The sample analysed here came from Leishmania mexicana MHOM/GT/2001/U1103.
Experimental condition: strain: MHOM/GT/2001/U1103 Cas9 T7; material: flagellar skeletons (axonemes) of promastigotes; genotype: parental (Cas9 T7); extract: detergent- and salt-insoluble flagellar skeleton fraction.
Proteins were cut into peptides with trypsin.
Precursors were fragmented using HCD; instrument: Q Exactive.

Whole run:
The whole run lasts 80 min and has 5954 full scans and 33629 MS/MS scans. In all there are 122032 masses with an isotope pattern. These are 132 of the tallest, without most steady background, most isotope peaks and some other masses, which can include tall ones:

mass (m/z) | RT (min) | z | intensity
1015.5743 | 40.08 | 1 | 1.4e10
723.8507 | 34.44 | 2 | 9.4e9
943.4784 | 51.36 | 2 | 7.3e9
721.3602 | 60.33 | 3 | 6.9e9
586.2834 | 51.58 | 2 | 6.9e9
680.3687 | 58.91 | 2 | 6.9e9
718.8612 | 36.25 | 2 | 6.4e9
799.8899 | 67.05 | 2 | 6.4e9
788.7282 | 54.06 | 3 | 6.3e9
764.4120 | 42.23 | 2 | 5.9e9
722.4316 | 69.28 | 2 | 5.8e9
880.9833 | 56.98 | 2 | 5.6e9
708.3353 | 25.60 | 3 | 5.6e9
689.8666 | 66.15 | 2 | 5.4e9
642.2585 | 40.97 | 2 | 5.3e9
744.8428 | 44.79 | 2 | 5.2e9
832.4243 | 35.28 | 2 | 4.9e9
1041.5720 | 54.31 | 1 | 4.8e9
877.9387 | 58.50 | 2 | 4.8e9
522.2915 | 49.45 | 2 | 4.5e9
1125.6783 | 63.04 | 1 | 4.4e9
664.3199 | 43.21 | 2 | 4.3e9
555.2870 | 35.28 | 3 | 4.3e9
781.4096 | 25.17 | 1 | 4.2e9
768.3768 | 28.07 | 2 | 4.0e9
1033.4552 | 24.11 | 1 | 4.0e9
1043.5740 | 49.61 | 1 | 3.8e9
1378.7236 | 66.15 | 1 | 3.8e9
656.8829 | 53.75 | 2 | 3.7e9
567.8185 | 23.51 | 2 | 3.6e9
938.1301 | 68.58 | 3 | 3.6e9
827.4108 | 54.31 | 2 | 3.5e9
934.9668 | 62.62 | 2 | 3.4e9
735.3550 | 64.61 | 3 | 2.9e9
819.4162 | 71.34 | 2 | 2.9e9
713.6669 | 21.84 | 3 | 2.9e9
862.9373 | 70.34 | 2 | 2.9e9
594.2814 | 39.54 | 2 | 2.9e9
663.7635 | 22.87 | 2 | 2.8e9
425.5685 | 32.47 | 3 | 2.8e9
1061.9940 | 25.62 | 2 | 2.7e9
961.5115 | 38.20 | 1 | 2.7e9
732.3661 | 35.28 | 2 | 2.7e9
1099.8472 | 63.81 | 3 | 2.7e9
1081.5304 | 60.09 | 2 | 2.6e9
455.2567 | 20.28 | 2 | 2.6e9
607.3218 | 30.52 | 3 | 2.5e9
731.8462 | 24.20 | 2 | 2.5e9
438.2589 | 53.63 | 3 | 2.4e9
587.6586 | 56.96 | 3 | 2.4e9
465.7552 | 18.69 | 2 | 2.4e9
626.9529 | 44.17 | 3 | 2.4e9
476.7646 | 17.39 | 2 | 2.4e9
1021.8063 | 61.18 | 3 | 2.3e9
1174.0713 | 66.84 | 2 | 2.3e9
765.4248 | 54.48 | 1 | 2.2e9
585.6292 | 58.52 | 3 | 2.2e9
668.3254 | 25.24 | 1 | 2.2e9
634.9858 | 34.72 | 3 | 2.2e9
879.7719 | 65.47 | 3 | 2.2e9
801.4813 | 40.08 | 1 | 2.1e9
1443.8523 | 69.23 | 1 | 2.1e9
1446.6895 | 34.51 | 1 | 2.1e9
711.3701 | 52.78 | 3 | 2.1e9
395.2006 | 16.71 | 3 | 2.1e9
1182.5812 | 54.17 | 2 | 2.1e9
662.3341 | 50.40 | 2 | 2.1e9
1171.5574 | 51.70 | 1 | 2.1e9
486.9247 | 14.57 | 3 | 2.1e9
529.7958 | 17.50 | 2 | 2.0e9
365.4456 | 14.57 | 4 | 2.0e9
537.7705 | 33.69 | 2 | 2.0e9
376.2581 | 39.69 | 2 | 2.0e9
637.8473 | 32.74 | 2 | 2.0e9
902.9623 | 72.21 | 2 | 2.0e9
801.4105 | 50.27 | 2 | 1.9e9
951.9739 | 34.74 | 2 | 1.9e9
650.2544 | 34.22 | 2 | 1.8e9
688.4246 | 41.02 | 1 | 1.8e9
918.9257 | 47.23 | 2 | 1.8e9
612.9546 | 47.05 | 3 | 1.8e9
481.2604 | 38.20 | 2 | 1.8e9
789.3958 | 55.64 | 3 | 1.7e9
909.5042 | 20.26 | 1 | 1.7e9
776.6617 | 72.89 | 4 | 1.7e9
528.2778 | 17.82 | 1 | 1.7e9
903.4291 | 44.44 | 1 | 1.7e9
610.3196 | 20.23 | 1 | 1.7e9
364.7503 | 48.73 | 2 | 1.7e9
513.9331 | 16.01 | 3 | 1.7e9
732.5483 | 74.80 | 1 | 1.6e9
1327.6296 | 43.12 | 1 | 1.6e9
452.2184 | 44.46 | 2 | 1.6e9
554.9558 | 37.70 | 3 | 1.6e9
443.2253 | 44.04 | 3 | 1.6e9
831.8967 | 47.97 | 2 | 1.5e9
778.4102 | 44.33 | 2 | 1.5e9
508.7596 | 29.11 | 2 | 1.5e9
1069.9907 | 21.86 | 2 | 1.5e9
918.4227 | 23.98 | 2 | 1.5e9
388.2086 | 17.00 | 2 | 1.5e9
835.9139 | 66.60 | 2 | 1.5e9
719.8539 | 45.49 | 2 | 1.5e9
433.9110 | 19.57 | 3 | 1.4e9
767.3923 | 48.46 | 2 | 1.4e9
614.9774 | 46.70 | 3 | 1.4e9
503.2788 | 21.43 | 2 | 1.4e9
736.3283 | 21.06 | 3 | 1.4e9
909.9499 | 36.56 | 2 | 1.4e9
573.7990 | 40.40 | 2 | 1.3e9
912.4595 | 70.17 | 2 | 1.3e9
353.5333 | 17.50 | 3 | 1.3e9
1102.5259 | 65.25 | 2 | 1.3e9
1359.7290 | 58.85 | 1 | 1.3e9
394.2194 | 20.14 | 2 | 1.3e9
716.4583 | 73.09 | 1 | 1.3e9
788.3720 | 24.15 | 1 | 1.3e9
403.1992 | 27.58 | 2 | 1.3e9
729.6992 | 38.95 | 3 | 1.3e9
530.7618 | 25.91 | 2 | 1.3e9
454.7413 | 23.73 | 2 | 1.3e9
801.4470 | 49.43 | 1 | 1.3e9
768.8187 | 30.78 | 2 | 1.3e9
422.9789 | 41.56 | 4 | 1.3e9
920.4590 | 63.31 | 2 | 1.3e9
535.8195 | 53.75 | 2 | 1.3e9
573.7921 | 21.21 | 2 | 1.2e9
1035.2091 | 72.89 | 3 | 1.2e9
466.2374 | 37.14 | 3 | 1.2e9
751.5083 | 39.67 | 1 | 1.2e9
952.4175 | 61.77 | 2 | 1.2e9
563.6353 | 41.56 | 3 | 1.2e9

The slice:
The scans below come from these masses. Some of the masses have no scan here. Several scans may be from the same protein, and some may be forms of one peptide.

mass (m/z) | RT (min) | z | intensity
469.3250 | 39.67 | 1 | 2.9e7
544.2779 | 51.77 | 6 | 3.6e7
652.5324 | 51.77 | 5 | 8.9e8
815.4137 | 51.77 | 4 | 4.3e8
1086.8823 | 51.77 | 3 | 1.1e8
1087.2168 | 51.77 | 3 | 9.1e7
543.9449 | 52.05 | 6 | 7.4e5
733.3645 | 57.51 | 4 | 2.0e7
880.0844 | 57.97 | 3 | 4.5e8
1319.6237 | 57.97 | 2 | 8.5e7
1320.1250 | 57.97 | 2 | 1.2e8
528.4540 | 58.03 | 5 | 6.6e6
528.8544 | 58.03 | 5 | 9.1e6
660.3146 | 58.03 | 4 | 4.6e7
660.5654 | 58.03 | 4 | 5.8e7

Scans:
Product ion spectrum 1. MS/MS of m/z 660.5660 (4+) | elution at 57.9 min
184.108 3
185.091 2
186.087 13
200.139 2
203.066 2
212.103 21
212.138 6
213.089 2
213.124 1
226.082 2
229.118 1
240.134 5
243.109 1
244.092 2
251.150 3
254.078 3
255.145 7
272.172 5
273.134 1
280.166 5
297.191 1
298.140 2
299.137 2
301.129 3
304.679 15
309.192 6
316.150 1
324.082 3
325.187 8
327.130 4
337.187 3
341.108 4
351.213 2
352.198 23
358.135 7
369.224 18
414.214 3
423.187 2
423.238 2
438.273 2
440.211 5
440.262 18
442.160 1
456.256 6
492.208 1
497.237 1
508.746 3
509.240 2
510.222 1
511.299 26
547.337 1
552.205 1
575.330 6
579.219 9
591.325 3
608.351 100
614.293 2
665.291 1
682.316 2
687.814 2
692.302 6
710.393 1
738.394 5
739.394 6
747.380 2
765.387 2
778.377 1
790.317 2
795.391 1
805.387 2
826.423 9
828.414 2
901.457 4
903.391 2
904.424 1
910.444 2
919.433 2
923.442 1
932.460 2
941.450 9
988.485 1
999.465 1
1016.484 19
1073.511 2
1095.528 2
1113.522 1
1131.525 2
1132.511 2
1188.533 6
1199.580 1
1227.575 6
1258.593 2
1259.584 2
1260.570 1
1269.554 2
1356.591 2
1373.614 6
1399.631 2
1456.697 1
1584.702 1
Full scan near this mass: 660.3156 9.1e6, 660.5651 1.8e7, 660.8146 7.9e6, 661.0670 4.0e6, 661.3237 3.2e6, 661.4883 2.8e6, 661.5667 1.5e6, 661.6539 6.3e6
Marked peaks:
m/z 272.172: y2
m/z 369.224: y3
m/z 440.262: y4
m/z 511.299: y5
m/z 608.351: y6
m/z 304.679: y6²⁺
m/z 739.394: y7
m/z 826.423: y8
m/z 941.450: y9
m/z 186.087: b2
m/z 243.109: b3
m/z 358.135: b4
m/z 682.316: b7
m/z 932.460: b9
m/z 1095.528: b10
m/z 1258.593: b11
m/z 1373.614: b12
m/z 1584.702: b14
m/z 255.145: y2-NH3
m/z 351.213: y3-H2O
m/z 352.198: y3-NH3
m/z 423.238: y4-NH3
m/z 591.325: y6-NH3
m/z 923.442: y9-H2O
m/z 226.082: b3-NH3
m/z 341.108: b4-NH3
m/z 552.205: b6-NH3
m/z 665.291: b7-NH3
m/z 778.377: b8-NH3
m/z 1356.591: b12-NH3
m/z 184.108: PN-CO internal
m/z 185.091: DP-CO internal
m/z 203.066: DS internal
m/z 212.103: PN internal
m/z 213.089: DP internal
m/z 229.118: ID internal
m/z 240.134: PAA internal
m/z 244.092: AGD internal
m/z 251.150: LH internal
m/z 273.134: HY-CO internal
m/z 298.140: IDS-H2O internal
m/z 301.129: HY internal
m/z 316.150: IDS internal
m/z 325.187: PNI internal
m/z 327.130: DPN internal
m/z 337.187: PAAP internal
m/z 414.214: LHY internal
m/z 438.273: PNIL internal
m/z 440.211: DPNI internal
m/z 442.160: YYD internal
m/z 575.330: PNILH internal
m/z 579.219: HYYD internal
m/z 738.394: PNILHY internal
Peptide: NAGDPNILHYYDPNIDSMPAAPPR via the M+1 peak (confidence 95%)

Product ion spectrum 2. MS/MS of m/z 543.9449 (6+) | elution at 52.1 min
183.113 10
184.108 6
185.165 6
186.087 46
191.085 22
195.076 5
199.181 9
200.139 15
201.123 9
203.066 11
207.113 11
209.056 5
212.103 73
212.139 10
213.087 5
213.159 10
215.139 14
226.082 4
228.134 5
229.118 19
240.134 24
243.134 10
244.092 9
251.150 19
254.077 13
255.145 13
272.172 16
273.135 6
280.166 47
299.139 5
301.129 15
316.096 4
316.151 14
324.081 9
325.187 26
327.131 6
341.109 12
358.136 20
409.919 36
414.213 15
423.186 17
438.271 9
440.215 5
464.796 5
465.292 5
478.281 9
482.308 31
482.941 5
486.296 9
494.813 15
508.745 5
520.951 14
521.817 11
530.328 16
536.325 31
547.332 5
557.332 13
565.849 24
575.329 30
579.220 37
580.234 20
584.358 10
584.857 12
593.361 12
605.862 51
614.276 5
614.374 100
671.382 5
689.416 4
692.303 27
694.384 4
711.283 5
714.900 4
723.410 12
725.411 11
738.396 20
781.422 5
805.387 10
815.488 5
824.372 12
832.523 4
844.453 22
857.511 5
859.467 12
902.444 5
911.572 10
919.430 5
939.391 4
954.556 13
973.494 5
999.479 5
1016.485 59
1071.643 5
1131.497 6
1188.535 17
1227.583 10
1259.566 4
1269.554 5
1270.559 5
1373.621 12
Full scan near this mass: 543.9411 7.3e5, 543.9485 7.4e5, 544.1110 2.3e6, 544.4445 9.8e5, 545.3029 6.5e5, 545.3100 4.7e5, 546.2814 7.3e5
Marked peaks:
m/z 272.172: y2
m/z 482.308: y4
m/z 494.813: y8²⁺
m/z 530.328: y9²⁺
m/z 565.849: y10²⁺
m/z 614.374: y11²⁺
m/z 409.919: y11³⁺
m/z 723.410: y13²⁺
m/z 520.951: y14³⁺
m/z 186.087: b2
m/z 358.136: b4
m/z 1373.621: b12
m/z 255.145: y2-NH3
m/z 486.296: y8-NH3²⁺
m/z 521.817: y9-NH3²⁺
m/z 557.332: y10-NH3²⁺
m/z 605.862: y11-NH3²⁺
m/z 671.382: y12-NH3²⁺
m/z 714.900: y13-NH3²⁺
m/z 226.082: b3-NH3
m/z 341.109: b4-NH3
m/z 240.134: PAA internal
m/z 244.092: AGD internal
m/z 316.151: IDS internal
m/z 325.187: PNI internal
m/z 327.131: DPN internal
m/z 414.213: LHY internal
m/z 438.271: PNIL internal
m/z 440.215: DPNI internal
m/z 575.329: PNILH internal
m/z 579.220: HYYD internal
m/z 738.396: PNILHY internal
Peptide: NAGDPNILHYYDPNIDSMPAAPPRRPIPR via the M+1 peak (confidence 80%) or NAGDPN(+0.98)ILHYYDPNIDSMPAAPPRRPIPR (confidence 5%)
A deamidated peptide is hard to tell from a heavier isotope of the unmodified one.

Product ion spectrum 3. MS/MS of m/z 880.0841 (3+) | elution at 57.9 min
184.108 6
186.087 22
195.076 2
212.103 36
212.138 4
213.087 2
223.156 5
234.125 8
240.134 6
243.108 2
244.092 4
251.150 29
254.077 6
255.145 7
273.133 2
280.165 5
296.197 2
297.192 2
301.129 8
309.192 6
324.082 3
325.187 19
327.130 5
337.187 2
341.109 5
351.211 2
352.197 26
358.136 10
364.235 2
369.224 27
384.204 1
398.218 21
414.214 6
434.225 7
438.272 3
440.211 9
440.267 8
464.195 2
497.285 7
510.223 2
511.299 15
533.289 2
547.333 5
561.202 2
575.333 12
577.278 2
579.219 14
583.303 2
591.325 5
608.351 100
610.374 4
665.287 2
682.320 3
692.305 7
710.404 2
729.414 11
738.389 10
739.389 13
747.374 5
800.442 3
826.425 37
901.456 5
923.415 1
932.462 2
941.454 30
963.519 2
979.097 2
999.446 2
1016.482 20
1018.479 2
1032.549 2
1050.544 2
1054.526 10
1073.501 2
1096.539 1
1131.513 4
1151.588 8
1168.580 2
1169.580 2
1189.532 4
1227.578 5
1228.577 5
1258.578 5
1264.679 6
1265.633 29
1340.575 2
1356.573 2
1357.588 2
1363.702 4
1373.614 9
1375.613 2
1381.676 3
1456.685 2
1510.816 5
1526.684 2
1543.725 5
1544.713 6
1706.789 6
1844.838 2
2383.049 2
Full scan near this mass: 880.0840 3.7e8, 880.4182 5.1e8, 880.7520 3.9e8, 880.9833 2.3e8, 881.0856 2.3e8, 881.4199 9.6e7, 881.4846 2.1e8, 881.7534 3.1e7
Marked peaks:
m/z 369.224: y3
m/z 440.267: y4
m/z 511.299: y5
m/z 608.351: y6
m/z 739.389: y7
m/z 826.425: y8
m/z 941.454: y9
m/z 1054.526: y10
m/z 1168.580: y11
m/z 1265.633: y12
m/z 1543.725: y14
m/z 1706.789: y15
m/z 186.087: b2
m/z 243.108: b3
m/z 358.136: b4
m/z 682.320: b7
m/z 932.462: b9
m/z 1258.578: b11
m/z 1373.614: b12
m/z 255.145: y2-NH3
m/z 351.211: y3-H2O
m/z 352.197: y3-NH3
m/z 591.325: y6-NH3
m/z 1526.684: y14-NH3
m/z 341.109: b4-NH3
m/z 665.287: b7-NH3
m/z 1356.573: b12-NH3
m/z 184.108: PN-CO internal
m/z 212.103: PN internal
m/z 213.087: DP internal
m/z 240.134: PAA internal
m/z 244.092: AGD internal
m/z 273.133: HY-CO internal
m/z 301.129: HY internal
m/z 325.187: PNI internal
m/z 327.130: DPN internal
m/z 337.187: PAAP internal
m/z 364.235: ILH internal
m/z 414.214: LHY internal
m/z 438.272: PNIL internal
m/z 440.211: DPNI internal
m/z 464.195: HYY internal
m/z 575.333: PNILH internal
m/z 577.278: LHYY internal
m/z 579.219: HYYD internal
m/z 738.389: PNILHY internal
m/z 1169.580: y11 13C
m/z 1357.588: b12-NH3 13C
Peptide: NAGDPNILHYYDPNIDSMPAAPPR (confidence 99%)
Probably co-isolated: IHFVLTSYAPVVSAEK/2 at m/z 880.98, with b2 251.150, b3 398.218, y4 434.225, b4 497.285, b5 610.374, y7 729.414, y9 963.519, b9 1032.549, y10 1050.544, y11 1151.588, y12 1264.679, y14 1510.816

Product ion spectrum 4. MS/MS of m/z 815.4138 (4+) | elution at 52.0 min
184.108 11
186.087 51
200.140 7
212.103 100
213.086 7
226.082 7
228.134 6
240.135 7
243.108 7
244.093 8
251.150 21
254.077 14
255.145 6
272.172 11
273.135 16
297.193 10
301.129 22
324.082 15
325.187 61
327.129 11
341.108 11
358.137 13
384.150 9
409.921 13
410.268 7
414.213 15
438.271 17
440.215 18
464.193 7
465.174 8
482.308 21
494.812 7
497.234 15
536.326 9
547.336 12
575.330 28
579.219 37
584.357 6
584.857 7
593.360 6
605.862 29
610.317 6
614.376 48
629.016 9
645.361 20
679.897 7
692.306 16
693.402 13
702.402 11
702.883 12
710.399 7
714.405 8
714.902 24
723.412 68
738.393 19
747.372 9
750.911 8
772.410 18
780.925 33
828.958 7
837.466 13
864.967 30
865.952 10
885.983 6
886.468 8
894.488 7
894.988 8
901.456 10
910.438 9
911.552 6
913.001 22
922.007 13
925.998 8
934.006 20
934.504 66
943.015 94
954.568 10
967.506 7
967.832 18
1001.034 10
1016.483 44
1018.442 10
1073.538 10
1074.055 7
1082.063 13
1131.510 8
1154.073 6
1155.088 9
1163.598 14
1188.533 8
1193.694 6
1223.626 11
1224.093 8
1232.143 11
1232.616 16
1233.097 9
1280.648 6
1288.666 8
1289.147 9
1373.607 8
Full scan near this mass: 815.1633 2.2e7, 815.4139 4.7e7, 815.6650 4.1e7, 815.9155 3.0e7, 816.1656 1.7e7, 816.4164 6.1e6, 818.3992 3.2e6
Marked peaks:
m/z 272.172: y2
m/z 482.308: y4
m/z 494.812: y8²⁺
m/z 614.376: y11²⁺
m/z 409.921: y11³⁺
m/z 679.897: y12²⁺
m/z 723.412: y13²⁺
m/z 780.925: y14²⁺
m/z 837.466: y15²⁺
m/z 894.488: y16²⁺
m/z 943.015: y17²⁺
m/z 629.016: y17³⁺
m/z 1082.063: y19²⁺
m/z 1163.598: y20²⁺
m/z 1288.666: y22²⁺
m/z 967.506: y25³⁺
m/z 186.087: b2
m/z 243.108: b3
m/z 358.137: b4
m/z 1373.607: b12
m/z 255.145: y2-NH3
m/z 605.862: y11-NH3²⁺
m/z 714.405: y13-H2O²⁺
m/z 714.902: y13-NH3²⁺
m/z 772.410: y14-NH3²⁺
m/z 828.958: y15-NH3²⁺
m/z 885.983: y16-NH3²⁺
m/z 934.006: y17-H2O²⁺
m/z 934.504: y17-NH3²⁺
m/z 1073.538: y19-NH3²⁺
m/z 1155.088: y20-NH3²⁺
m/z 226.082: b3-NH3
m/z 341.108: b4-NH3
m/z 184.108: PN-CO internal
m/z 200.140: NI-CO internal
m/z 212.103: PN internal
m/z 213.086: DP internal
m/z 228.134: NI internal
m/z 240.135: PAA internal
m/z 244.093: AGD internal
m/z 251.150: LH internal
m/z 273.135: HY-CO internal
m/z 301.129: HY internal
m/z 325.187: PNI internal
m/z 327.129: DPN internal
m/z 384.150: GDPN internal
m/z 414.213: LHY internal
m/z 438.271: PNIL internal
m/z 440.215: DPNI internal
m/z 464.193: HYY internal
m/z 575.330: PNILH internal
m/z 579.219: HYYD internal
m/z 738.393: PNILHY internal
m/z 894.988: y16²⁺ 13C
m/z 967.832: y25³⁺ 13C
Peptide: NAGDPNILHYYDPNIDSMPAAPPRRPIPR via the M+1 peak (confidence 98%)

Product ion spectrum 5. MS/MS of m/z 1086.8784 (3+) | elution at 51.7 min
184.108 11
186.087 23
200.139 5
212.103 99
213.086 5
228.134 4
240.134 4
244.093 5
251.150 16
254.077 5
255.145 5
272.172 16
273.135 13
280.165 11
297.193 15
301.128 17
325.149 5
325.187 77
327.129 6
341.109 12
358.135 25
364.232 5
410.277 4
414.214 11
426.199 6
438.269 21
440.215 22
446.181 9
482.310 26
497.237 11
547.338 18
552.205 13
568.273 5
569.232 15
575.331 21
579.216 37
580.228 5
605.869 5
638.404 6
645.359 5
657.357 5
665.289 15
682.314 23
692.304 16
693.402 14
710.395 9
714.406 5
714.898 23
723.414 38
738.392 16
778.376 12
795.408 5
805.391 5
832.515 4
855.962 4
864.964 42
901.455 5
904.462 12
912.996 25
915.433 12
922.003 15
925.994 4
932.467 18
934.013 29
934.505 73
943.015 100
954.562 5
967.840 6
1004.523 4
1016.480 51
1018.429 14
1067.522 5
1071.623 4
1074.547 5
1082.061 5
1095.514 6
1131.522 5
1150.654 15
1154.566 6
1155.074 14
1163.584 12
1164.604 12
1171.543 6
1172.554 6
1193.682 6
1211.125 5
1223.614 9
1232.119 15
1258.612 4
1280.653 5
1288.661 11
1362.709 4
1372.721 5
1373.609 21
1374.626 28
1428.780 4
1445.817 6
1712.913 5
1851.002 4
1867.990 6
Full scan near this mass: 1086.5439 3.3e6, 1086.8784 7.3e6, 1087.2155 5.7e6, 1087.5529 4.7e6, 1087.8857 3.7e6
Marked peaks:
m/z 272.172: y2
m/z 482.310: y4
m/z 638.404: y5
m/z 1445.817: y13
m/z 723.414: y13²⁺
m/z 943.015: y17²⁺
m/z 1082.061: y19²⁺
m/z 1163.584: y20²⁺
m/z 1232.119: y21²⁺
m/z 1288.661: y22²⁺
m/z 186.087: b2
m/z 358.135: b4
m/z 569.232: b6
m/z 682.314: b7
m/z 795.408: b8
m/z 932.467: b9
m/z 1095.514: b10
m/z 1373.609: b12
m/z 255.145: y2-NH3
m/z 605.869: y11-NH3²⁺
m/z 1428.780: y13-NH3
m/z 714.406: y13-H2O²⁺
m/z 714.898: y13-NH3²⁺
m/z 1867.990: y17-NH3
m/z 934.013: y17-H2O²⁺
m/z 934.505: y17-NH3²⁺
m/z 1155.074: y20-NH3²⁺
m/z 1223.614: y21-NH3²⁺
m/z 341.109: b4-NH3
m/z 552.205: b6-NH3
m/z 665.289: b7-NH3
m/z 778.376: b8-NH3
m/z 915.433: b9-NH3
m/z 904.462: a9
m/z 1067.522: a10
m/z 184.108: PN-CO internal
m/z 200.139: NI-CO internal
m/z 212.103: PN internal
m/z 213.086: DP internal
m/z 228.134: NI internal
m/z 240.134: PAA internal
m/z 244.093: AGD internal
m/z 251.150: LH internal
m/z 273.135: HY-CO internal
m/z 301.128: HY internal
m/z 325.187: PNI internal
m/z 327.129: DPN internal
m/z 364.232: ILH internal
m/z 414.214: LHY internal
m/z 438.269: PNIL internal
m/z 440.215: DPNI internal
m/z 575.331: PNILH internal
m/z 579.216: HYYD internal
m/z 738.392: PNILHY internal
Peptide: NAGDPNILHYYDPNIDSMPAAPPRRPIPR via the M+1 peak (confidence 90%)

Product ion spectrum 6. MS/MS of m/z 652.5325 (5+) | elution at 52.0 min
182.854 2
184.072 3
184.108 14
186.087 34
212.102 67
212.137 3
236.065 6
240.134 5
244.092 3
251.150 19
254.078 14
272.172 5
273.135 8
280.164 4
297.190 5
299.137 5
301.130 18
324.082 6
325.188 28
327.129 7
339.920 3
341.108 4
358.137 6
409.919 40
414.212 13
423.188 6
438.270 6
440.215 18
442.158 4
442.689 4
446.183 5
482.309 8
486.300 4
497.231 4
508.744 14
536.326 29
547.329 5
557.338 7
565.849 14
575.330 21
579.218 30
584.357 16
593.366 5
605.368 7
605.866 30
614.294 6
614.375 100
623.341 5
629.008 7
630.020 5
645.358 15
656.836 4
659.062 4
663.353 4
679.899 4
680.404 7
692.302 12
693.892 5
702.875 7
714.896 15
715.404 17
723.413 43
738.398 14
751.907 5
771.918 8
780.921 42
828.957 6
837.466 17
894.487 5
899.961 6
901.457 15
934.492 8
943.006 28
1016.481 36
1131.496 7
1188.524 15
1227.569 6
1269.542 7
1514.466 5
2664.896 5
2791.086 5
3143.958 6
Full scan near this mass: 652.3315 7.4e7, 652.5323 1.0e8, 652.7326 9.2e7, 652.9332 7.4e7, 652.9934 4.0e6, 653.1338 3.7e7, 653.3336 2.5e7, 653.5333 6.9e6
Marked peaks:
m/z 272.172: y2
m/z 482.309: y4
m/z 565.849: y10²⁺
m/z 614.375: y11²⁺
m/z 409.919: y11³⁺
m/z 679.899: y12²⁺
m/z 723.413: y13²⁺
m/z 780.921: y14²⁺
m/z 837.466: y15²⁺
m/z 894.487: y16²⁺
m/z 943.006: y17²⁺
m/z 629.008: y17³⁺
m/z 186.087: b2
m/z 358.137: b4
m/z 486.300: y8-NH3²⁺
m/z 557.338: y10-NH3²⁺
m/z 605.866: y11-NH3²⁺
m/z 714.896: y13-NH3²⁺
m/z 771.918: y14-H2O²⁺
m/z 828.957: y15-NH3²⁺
m/z 934.492: y17-NH3²⁺
m/z 341.108: b4-NH3
m/z 184.108: PN-CO internal
m/z 212.102: PN internal
m/z 240.134: PAA internal
m/z 244.092: AGD internal
m/z 251.150: LH internal
m/z 273.135: HY-CO internal
m/z 301.130: HY internal
m/z 325.188: PNI internal
m/z 327.129: DPN internal
m/z 414.212: LHY internal
m/z 438.270: PNIL internal
m/z 440.215: DPNI internal
m/z 442.158: YYD internal
m/z 575.330: PNILH internal
m/z 579.218: HYYD internal
m/z 738.398: PNILHY internal
m/z 680.404: y12²⁺ 13C
m/z 715.404: y13-NH3²⁺ 13C
Peptide: NAGDPNILHYYDPNIDSMPAAPPRRPIPR via the M+1 peak (confidence 85%)

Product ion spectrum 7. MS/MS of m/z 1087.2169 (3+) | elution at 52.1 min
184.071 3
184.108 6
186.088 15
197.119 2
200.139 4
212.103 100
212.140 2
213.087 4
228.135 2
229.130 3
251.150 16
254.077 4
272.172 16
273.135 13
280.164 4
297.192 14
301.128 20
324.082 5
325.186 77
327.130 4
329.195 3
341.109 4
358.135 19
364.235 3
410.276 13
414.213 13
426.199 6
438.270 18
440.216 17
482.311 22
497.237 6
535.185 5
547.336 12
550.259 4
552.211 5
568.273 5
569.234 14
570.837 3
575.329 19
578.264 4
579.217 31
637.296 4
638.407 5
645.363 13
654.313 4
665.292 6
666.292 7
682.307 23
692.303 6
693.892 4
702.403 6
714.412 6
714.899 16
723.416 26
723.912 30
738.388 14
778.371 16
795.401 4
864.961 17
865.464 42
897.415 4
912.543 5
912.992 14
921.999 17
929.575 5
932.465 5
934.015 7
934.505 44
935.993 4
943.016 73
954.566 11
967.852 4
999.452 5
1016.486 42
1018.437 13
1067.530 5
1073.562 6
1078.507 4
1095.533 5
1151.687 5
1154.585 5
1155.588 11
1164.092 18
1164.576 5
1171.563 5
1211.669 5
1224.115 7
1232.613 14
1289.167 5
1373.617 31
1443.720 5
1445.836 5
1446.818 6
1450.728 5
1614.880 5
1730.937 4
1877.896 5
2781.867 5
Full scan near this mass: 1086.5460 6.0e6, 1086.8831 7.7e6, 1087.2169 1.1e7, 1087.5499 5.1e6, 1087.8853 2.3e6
Marked peaks:
m/z 272.172: y2
m/z 482.311: y4
m/z 638.407: y5
m/z 1445.836: y13
m/z 723.416: y13²⁺
m/z 943.016: y17²⁺
m/z 1450.728: y25²⁺
m/z 186.088: b2
m/z 358.135: b4
m/z 569.234: b6
m/z 682.307: b7
m/z 795.401: b8
m/z 932.465: b9
m/z 1095.533: b10
m/z 1373.617: b12
m/z 714.412: y13-H2O²⁺
m/z 714.899: y13-NH3²⁺
m/z 934.015: y17-H2O²⁺
m/z 934.505: y17-NH3²⁺
m/z 1073.562: y19-NH3²⁺
m/z 1154.585: y20-H2O²⁺
m/z 341.109: b4-NH3
m/z 552.211: b6-NH3
m/z 665.292: b7-NH3
m/z 778.371: b8-NH3
m/z 1078.507: b10-NH3
m/z 1067.530: a10
m/z 325.186: PNI internal
m/z 327.130: DPN internal
m/z 364.235: ILH internal
m/z 414.213: LHY internal
m/z 438.270: PNIL internal
m/z 440.216: DPNI internal
m/z 575.329: PNILH internal
m/z 579.217: HYYD internal
m/z 666.292: b7-NH3 13C
m/z 723.912: y13²⁺ 13C
Peptide: NAGDPNILHYYDPNIDSMPAAPPRRPIPR via the M+2 peak (confidence 85%) or NAGDPNILHYYDPN(+0.98)IDSMPAAPPRRPIPR via the M+1 peak (confidence 5%)
A deamidated peptide is hard to tell from a heavier isotope of the unmodified one.

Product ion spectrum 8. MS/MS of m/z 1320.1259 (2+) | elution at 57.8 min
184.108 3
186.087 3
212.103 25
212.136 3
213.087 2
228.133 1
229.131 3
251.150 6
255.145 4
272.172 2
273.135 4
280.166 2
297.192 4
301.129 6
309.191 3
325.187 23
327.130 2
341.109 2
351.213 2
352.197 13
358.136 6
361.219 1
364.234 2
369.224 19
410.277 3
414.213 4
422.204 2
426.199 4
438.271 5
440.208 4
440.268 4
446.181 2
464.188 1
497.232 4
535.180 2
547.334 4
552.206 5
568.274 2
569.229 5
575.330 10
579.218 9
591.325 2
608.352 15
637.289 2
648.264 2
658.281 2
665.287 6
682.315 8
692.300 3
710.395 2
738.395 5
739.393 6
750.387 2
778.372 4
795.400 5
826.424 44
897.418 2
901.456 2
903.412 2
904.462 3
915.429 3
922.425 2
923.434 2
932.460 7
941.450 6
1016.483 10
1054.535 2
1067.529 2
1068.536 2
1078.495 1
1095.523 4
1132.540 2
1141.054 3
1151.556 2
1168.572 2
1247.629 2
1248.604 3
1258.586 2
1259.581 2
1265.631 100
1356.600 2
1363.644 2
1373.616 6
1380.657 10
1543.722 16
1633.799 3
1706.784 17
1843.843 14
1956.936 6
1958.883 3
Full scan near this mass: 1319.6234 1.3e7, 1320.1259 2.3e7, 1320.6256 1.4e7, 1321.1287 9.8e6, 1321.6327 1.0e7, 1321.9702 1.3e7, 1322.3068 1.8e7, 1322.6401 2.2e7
Marked peaks:
m/z 272.172: y2
m/z 369.224: y3
m/z 608.352: y6
m/z 739.393: y7
m/z 826.424: y8
m/z 941.450: y9
m/z 1054.535: y10
m/z 1168.572: y11
m/z 1265.631: y12
m/z 1380.657: y13
m/z 1543.722: y14
m/z 1706.784: y15
m/z 1843.843: y16
m/z 922.425: y16²⁺
m/z 1956.936: y17
m/z 1141.054: y20²⁺
m/z 186.087: b2
m/z 358.136: b4
m/z 569.229: b6
m/z 682.315: b7
m/z 795.400: b8
m/z 932.460: b9
m/z 1095.523: b10
m/z 1258.586: b11
m/z 1373.616: b12
m/z 255.145: y2-NH3
m/z 351.213: y3-H2O
m/z 352.197: y3-NH3
m/z 591.325: y6-NH3
m/z 923.434: y9-H2O
m/z 1151.556: y11-NH3
m/z 1247.629: y12-H2O
m/z 1248.604: y12-NH3
m/z 1132.540: y20-NH3²⁺
m/z 341.109: b4-NH3
m/z 552.206: b6-NH3
m/z 665.287: b7-NH3
m/z 778.372: b8-NH3
m/z 915.429: b9-NH3
m/z 1078.495: b10-NH3
m/z 904.462: a9
m/z 1067.529: a10
m/z 184.108: PN-CO internal
m/z 212.103: PN internal
m/z 213.087: DP internal
m/z 228.133: NI internal
m/z 251.150: LH internal
m/z 273.135: HY-CO internal
m/z 301.129: HY internal
m/z 325.187: PNI internal
m/z 327.130: DPN internal
m/z 364.234: ILH internal
m/z 414.213: LHY internal
m/z 438.271: PNIL internal
m/z 575.330: PNILH internal
m/z 579.218: HYYD internal
m/z 738.395: PNILHY internal
m/z 1068.536: a10 13C
m/z 1259.581: b11 13C
Peptide: NAGDPNILHYYDPNIDSMPAAPPR via the M+1 peak (confidence 99%)

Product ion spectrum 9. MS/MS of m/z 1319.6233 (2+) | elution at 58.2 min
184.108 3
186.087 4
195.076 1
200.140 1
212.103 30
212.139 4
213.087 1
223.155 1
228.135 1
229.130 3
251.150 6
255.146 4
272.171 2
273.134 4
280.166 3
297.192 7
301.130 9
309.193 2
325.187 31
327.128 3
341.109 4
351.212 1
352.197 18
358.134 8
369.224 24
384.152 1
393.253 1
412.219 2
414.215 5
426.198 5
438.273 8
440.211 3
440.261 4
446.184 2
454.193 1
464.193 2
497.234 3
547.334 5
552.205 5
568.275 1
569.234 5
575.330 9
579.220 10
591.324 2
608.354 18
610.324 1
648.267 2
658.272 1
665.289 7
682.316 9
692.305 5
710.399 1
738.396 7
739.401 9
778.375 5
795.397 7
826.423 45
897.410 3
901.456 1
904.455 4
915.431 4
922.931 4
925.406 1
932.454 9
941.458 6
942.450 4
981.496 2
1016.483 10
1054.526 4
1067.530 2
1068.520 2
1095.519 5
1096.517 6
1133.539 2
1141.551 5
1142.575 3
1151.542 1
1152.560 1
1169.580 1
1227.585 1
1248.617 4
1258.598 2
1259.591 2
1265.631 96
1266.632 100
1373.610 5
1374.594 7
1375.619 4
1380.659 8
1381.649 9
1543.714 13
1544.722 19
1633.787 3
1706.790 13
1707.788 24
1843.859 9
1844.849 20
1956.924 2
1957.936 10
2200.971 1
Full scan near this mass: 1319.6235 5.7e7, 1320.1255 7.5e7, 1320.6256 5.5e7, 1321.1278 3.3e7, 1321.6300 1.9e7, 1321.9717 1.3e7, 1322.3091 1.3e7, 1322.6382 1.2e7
Same neutral mass as scan 3, at another charge and at about the same time. Recurring here: that scan's y6, y7, y8, y9, y10, y12, y14 and y15.
Marked peaks:
m/z 272.171: y2
m/z 369.224: y3
m/z 440.261: y4
m/z 608.354: y6
m/z 739.401: y7
m/z 826.423: y8
m/z 941.458: y9
m/z 1054.526: y10
m/z 1265.631: y12
m/z 1380.659: y13
m/z 1543.714: y14
m/z 1706.790: y15
m/z 1843.859: y16
m/z 1956.924: y17
m/z 186.087: b2
m/z 358.134: b4
m/z 569.234: b6
m/z 682.316: b7
m/z 795.397: b8
m/z 932.454: b9
m/z 1095.519: b10
m/z 1258.598: b11
m/z 1373.610: b12
m/z 255.146: y2-NH3
m/z 351.212: y3-H2O
m/z 352.197: y3-NH3
m/z 591.324: y6-NH3
m/z 1151.542: y11-NH3
m/z 1248.617: y12-NH3
m/z 341.109: b4-NH3
m/z 552.205: b6-NH3
m/z 665.289: b7-NH3
m/z 778.375: b8-NH3
m/z 915.431: b9-NH3
m/z 1067.530: a10
m/z 184.108: PN-CO internal
m/z 200.140: NI-CO internal
m/z 212.103: PN internal
m/z 213.087: DP internal
m/z 223.155: LH-CO internal
m/z 228.135: NI internal
m/z 251.150: LH internal
m/z 273.134: HY-CO internal
m/z 301.130: HY internal
m/z 325.187: PNI internal
m/z 327.128: DPN internal
m/z 384.152: GDPN internal
m/z 414.215: LHY internal
m/z 438.273: PNIL internal
m/z 440.211: DPNI internal
m/z 464.193: HYY internal
m/z 575.330: PNILH internal
m/z 579.220: HYYD internal
m/z 738.396: PNILHY internal
m/z 1096.517: b10 13C
m/z 1259.591: b11 13C
m/z 1266.632: y12 13C
m/z 1544.722: y14 13C
m/z 1707.788: y15 13C
Peptide: NAGDPNILHYYDPNIDSMPAAPPR (confidence 99%)

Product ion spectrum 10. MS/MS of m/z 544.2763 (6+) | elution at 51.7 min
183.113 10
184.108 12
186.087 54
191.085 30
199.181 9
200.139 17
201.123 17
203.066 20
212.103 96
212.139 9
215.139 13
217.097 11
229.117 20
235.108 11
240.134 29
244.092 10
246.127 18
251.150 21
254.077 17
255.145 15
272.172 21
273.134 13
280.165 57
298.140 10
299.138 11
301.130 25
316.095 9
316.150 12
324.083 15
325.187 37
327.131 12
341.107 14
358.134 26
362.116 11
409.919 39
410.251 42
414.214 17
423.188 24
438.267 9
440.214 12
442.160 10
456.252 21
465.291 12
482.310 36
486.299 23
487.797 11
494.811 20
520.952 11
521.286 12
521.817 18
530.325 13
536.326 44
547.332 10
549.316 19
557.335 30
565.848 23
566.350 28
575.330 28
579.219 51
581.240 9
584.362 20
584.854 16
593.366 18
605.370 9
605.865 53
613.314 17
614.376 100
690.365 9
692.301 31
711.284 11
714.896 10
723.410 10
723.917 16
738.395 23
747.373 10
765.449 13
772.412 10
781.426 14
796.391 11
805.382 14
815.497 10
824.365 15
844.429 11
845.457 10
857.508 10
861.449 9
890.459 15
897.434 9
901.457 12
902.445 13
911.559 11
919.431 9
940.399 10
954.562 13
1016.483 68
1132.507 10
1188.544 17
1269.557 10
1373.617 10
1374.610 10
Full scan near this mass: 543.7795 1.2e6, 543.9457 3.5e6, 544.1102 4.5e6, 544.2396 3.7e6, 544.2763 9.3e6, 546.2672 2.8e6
Marked peaks:
m/z 272.172: y2
m/z 482.310: y4
m/z 494.811: y8²⁺
m/z 530.325: y9²⁺
m/z 565.848: y10²⁺
m/z 614.376: y11²⁺
m/z 409.919: y11³⁺
m/z 723.410: y13²⁺
m/z 520.952: y14³⁺
m/z 186.087: b2
m/z 358.134: b4
m/z 796.391: b8
m/z 255.145: y2-NH3
m/z 486.299: y8-NH3²⁺
m/z 521.817: y9-NH3²⁺
m/z 557.335: y10-NH3²⁺
m/z 605.865: y11-NH3²⁺
m/z 714.896: y13-NH3²⁺
m/z 772.412: y14-NH3²⁺
m/z 341.107: b4-NH3
m/z 240.134: PAA internal
m/z 244.092: AGD internal
m/z 298.140: IDS-H2O internal
m/z 316.150: IDS internal
m/z 325.187: PNI internal
m/z 327.131: DPN internal
m/z 414.214: LHY internal
m/z 440.214: DPNI internal
m/z 442.160: YYD internal
m/z 579.219: HYYD internal
m/z 410.251: y11³⁺ 13C
m/z 521.286: y14³⁺ 13C
m/z 566.350: y10²⁺ 13C
m/z 723.917: y13²⁺ 13C
Peptide: NAGDPN(+0.98)ILHYYDPNIDSMPAAPPRRPIPR via the M+2 peak (confidence 45%) or NAGDPNILHYYDPN(+0.98)IDSMPAAPPRRPIPR via the M+2 peak (confidence 30%) or NAGDPNILHYYDPNIDSMPAAPPRRPIPR via the M+3 peak (confidence 10%) or N(+0.98)AGDPNILHYYDPNIDSMPAAPPRRPIPR via the M+2 peak (confidence 5%)
A deamidated peptide is hard to tell from a heavier isotope of the unmodified one.

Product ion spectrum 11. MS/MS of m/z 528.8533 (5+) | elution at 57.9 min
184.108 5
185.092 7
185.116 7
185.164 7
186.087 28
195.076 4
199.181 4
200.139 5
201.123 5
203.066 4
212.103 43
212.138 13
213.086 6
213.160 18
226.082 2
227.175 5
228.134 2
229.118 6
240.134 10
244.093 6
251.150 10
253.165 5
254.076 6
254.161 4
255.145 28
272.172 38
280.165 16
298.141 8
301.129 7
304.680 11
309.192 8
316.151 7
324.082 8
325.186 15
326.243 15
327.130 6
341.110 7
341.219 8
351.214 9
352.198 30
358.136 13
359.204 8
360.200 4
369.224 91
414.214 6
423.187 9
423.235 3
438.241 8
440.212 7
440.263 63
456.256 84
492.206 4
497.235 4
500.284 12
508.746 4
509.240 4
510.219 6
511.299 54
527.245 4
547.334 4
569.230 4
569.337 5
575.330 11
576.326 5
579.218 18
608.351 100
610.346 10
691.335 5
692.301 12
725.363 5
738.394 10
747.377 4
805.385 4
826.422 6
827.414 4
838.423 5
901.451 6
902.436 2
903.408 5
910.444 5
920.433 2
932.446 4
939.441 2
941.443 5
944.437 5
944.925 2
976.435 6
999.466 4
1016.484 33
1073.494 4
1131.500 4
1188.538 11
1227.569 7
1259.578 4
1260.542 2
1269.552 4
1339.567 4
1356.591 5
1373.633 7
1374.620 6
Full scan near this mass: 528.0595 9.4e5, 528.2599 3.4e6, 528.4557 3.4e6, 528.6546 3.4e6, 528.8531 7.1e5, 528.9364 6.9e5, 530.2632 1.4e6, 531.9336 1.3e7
Marked peaks:
m/z 272.172: y2
m/z 369.224: y3
m/z 185.116: y3²⁺
m/z 440.263: y4
m/z 511.299: y5
m/z 608.351: y6
m/z 304.680: y6²⁺
m/z 826.422: y8
m/z 941.443: y9
m/z 186.087: b2
m/z 358.136: b4
m/z 569.230: b6
m/z 254.161: y2-H2O
m/z 255.145: y2-NH3
m/z 351.214: y3-H2O
m/z 352.198: y3-NH3
m/z 423.235: y4-NH3
m/z 226.082: b3-NH3
m/z 341.110: b4-NH3
m/z 1356.591: b12-NH3
m/z 184.108: PN-CO internal
m/z 185.092: DP-CO internal
m/z 199.181: IL-CO internal
m/z 200.139: NI-CO internal
m/z 201.123: ID-CO internal
m/z 203.066: DS internal
m/z 212.103: PN internal
m/z 213.086: DP internal
m/z 227.175: IL internal
m/z 228.134: NI internal
m/z 229.118: ID internal
m/z 240.134: PAA internal
m/z 244.093: AGD internal
m/z 251.150: LH internal
m/z 298.141: IDS-H2O internal
m/z 301.129: HY internal
m/z 316.151: IDS internal
m/z 325.186: PNI internal
m/z 327.130: DPN internal
m/z 341.219: NIL internal
m/z 414.214: LHY internal
m/z 440.212: DPNI internal
m/z 527.245: PNIDS internal
m/z 575.330: PNILH internal
m/z 579.218: HYYD internal
m/z 738.394: PNILHY internal
Peptide: NAGDPNILHYYDPNIDSMPAAPPR via the M+2 peak (confidence 55%) or NAGDPNILHYYDPN(+0.98)IDSMPAAPPR via the M+1 peak (confidence 40%)
A deamidated peptide is hard to tell from a heavier isotope of the unmodified one.

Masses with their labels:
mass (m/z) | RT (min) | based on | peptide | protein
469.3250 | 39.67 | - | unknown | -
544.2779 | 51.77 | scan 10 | NAGDPN(+0.98)ILHYYDPNIDSMPAAPPRRPIPR via the M+2 peak (uncertain) | Flagellum targeting protein kharon1 (E9AU20)
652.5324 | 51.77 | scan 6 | NAGDPNILHYYDPNIDSMPAAPPRRPIPR via the M+1 peak | Flagellum targeting protein kharon1 (E9AU20)
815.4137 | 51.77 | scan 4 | NAGDPNILHYYDPNIDSMPAAPPRRPIPR via the M+1 peak | Flagellum targeting protein kharon1 (E9AU20)
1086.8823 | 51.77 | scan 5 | NAGDPNILHYYDPNIDSMPAAPPRRPIPR via the M+1 peak | Flagellum targeting protein kharon1 (E9AU20)
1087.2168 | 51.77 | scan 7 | NAGDPNILHYYDPNIDSMPAAPPRRPIPR via the M+2 peak | Flagellum targeting protein kharon1 (E9AU20)
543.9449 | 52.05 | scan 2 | NAGDPNILHYYDPNIDSMPAAPPRRPIPR via the M+1 peak (uncertain) | Flagellum targeting protein kharon1 (E9AU20)
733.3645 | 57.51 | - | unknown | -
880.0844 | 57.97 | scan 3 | NAGDPNILHYYDPNIDSMPAAPPR | Flagellum targeting protein kharon1 (E9AU20)
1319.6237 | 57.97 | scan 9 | NAGDPNILHYYDPNIDSMPAAPPR | Flagellum targeting protein kharon1 (E9AU20)
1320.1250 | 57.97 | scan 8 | NAGDPNILHYYDPNIDSMPAAPPR via the M+1 peak | Flagellum targeting protein kharon1 (E9AU20)
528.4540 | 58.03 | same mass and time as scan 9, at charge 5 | NAGDPNILHYYDPNIDSMPAAPPR | Flagellum targeting protein kharon1 (E9AU20)
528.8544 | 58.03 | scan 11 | NAGDPNILHYYDPNIDSMPAAPPR via the M+2 peak (uncertain) | Flagellum targeting protein kharon1 (E9AU20)
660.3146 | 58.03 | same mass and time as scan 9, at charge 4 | NAGDPNILHYYDPNIDSMPAAPPR | Flagellum targeting protein kharon1 (E9AU20)
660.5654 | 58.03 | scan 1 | NAGDPNILHYYDPNIDSMPAAPPR via the M+1 peak | Flagellum targeting protein kharon1 (E9AU20)

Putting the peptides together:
- Scans 1, 2, 3, 4, 5, 6, 7, 8, 9, 10 and 11: 2 peptides of Flagellum targeting protein kharon1 (LMXM_36_5850, E9AU20). These scans cover residues 458-486 of its 520 residues.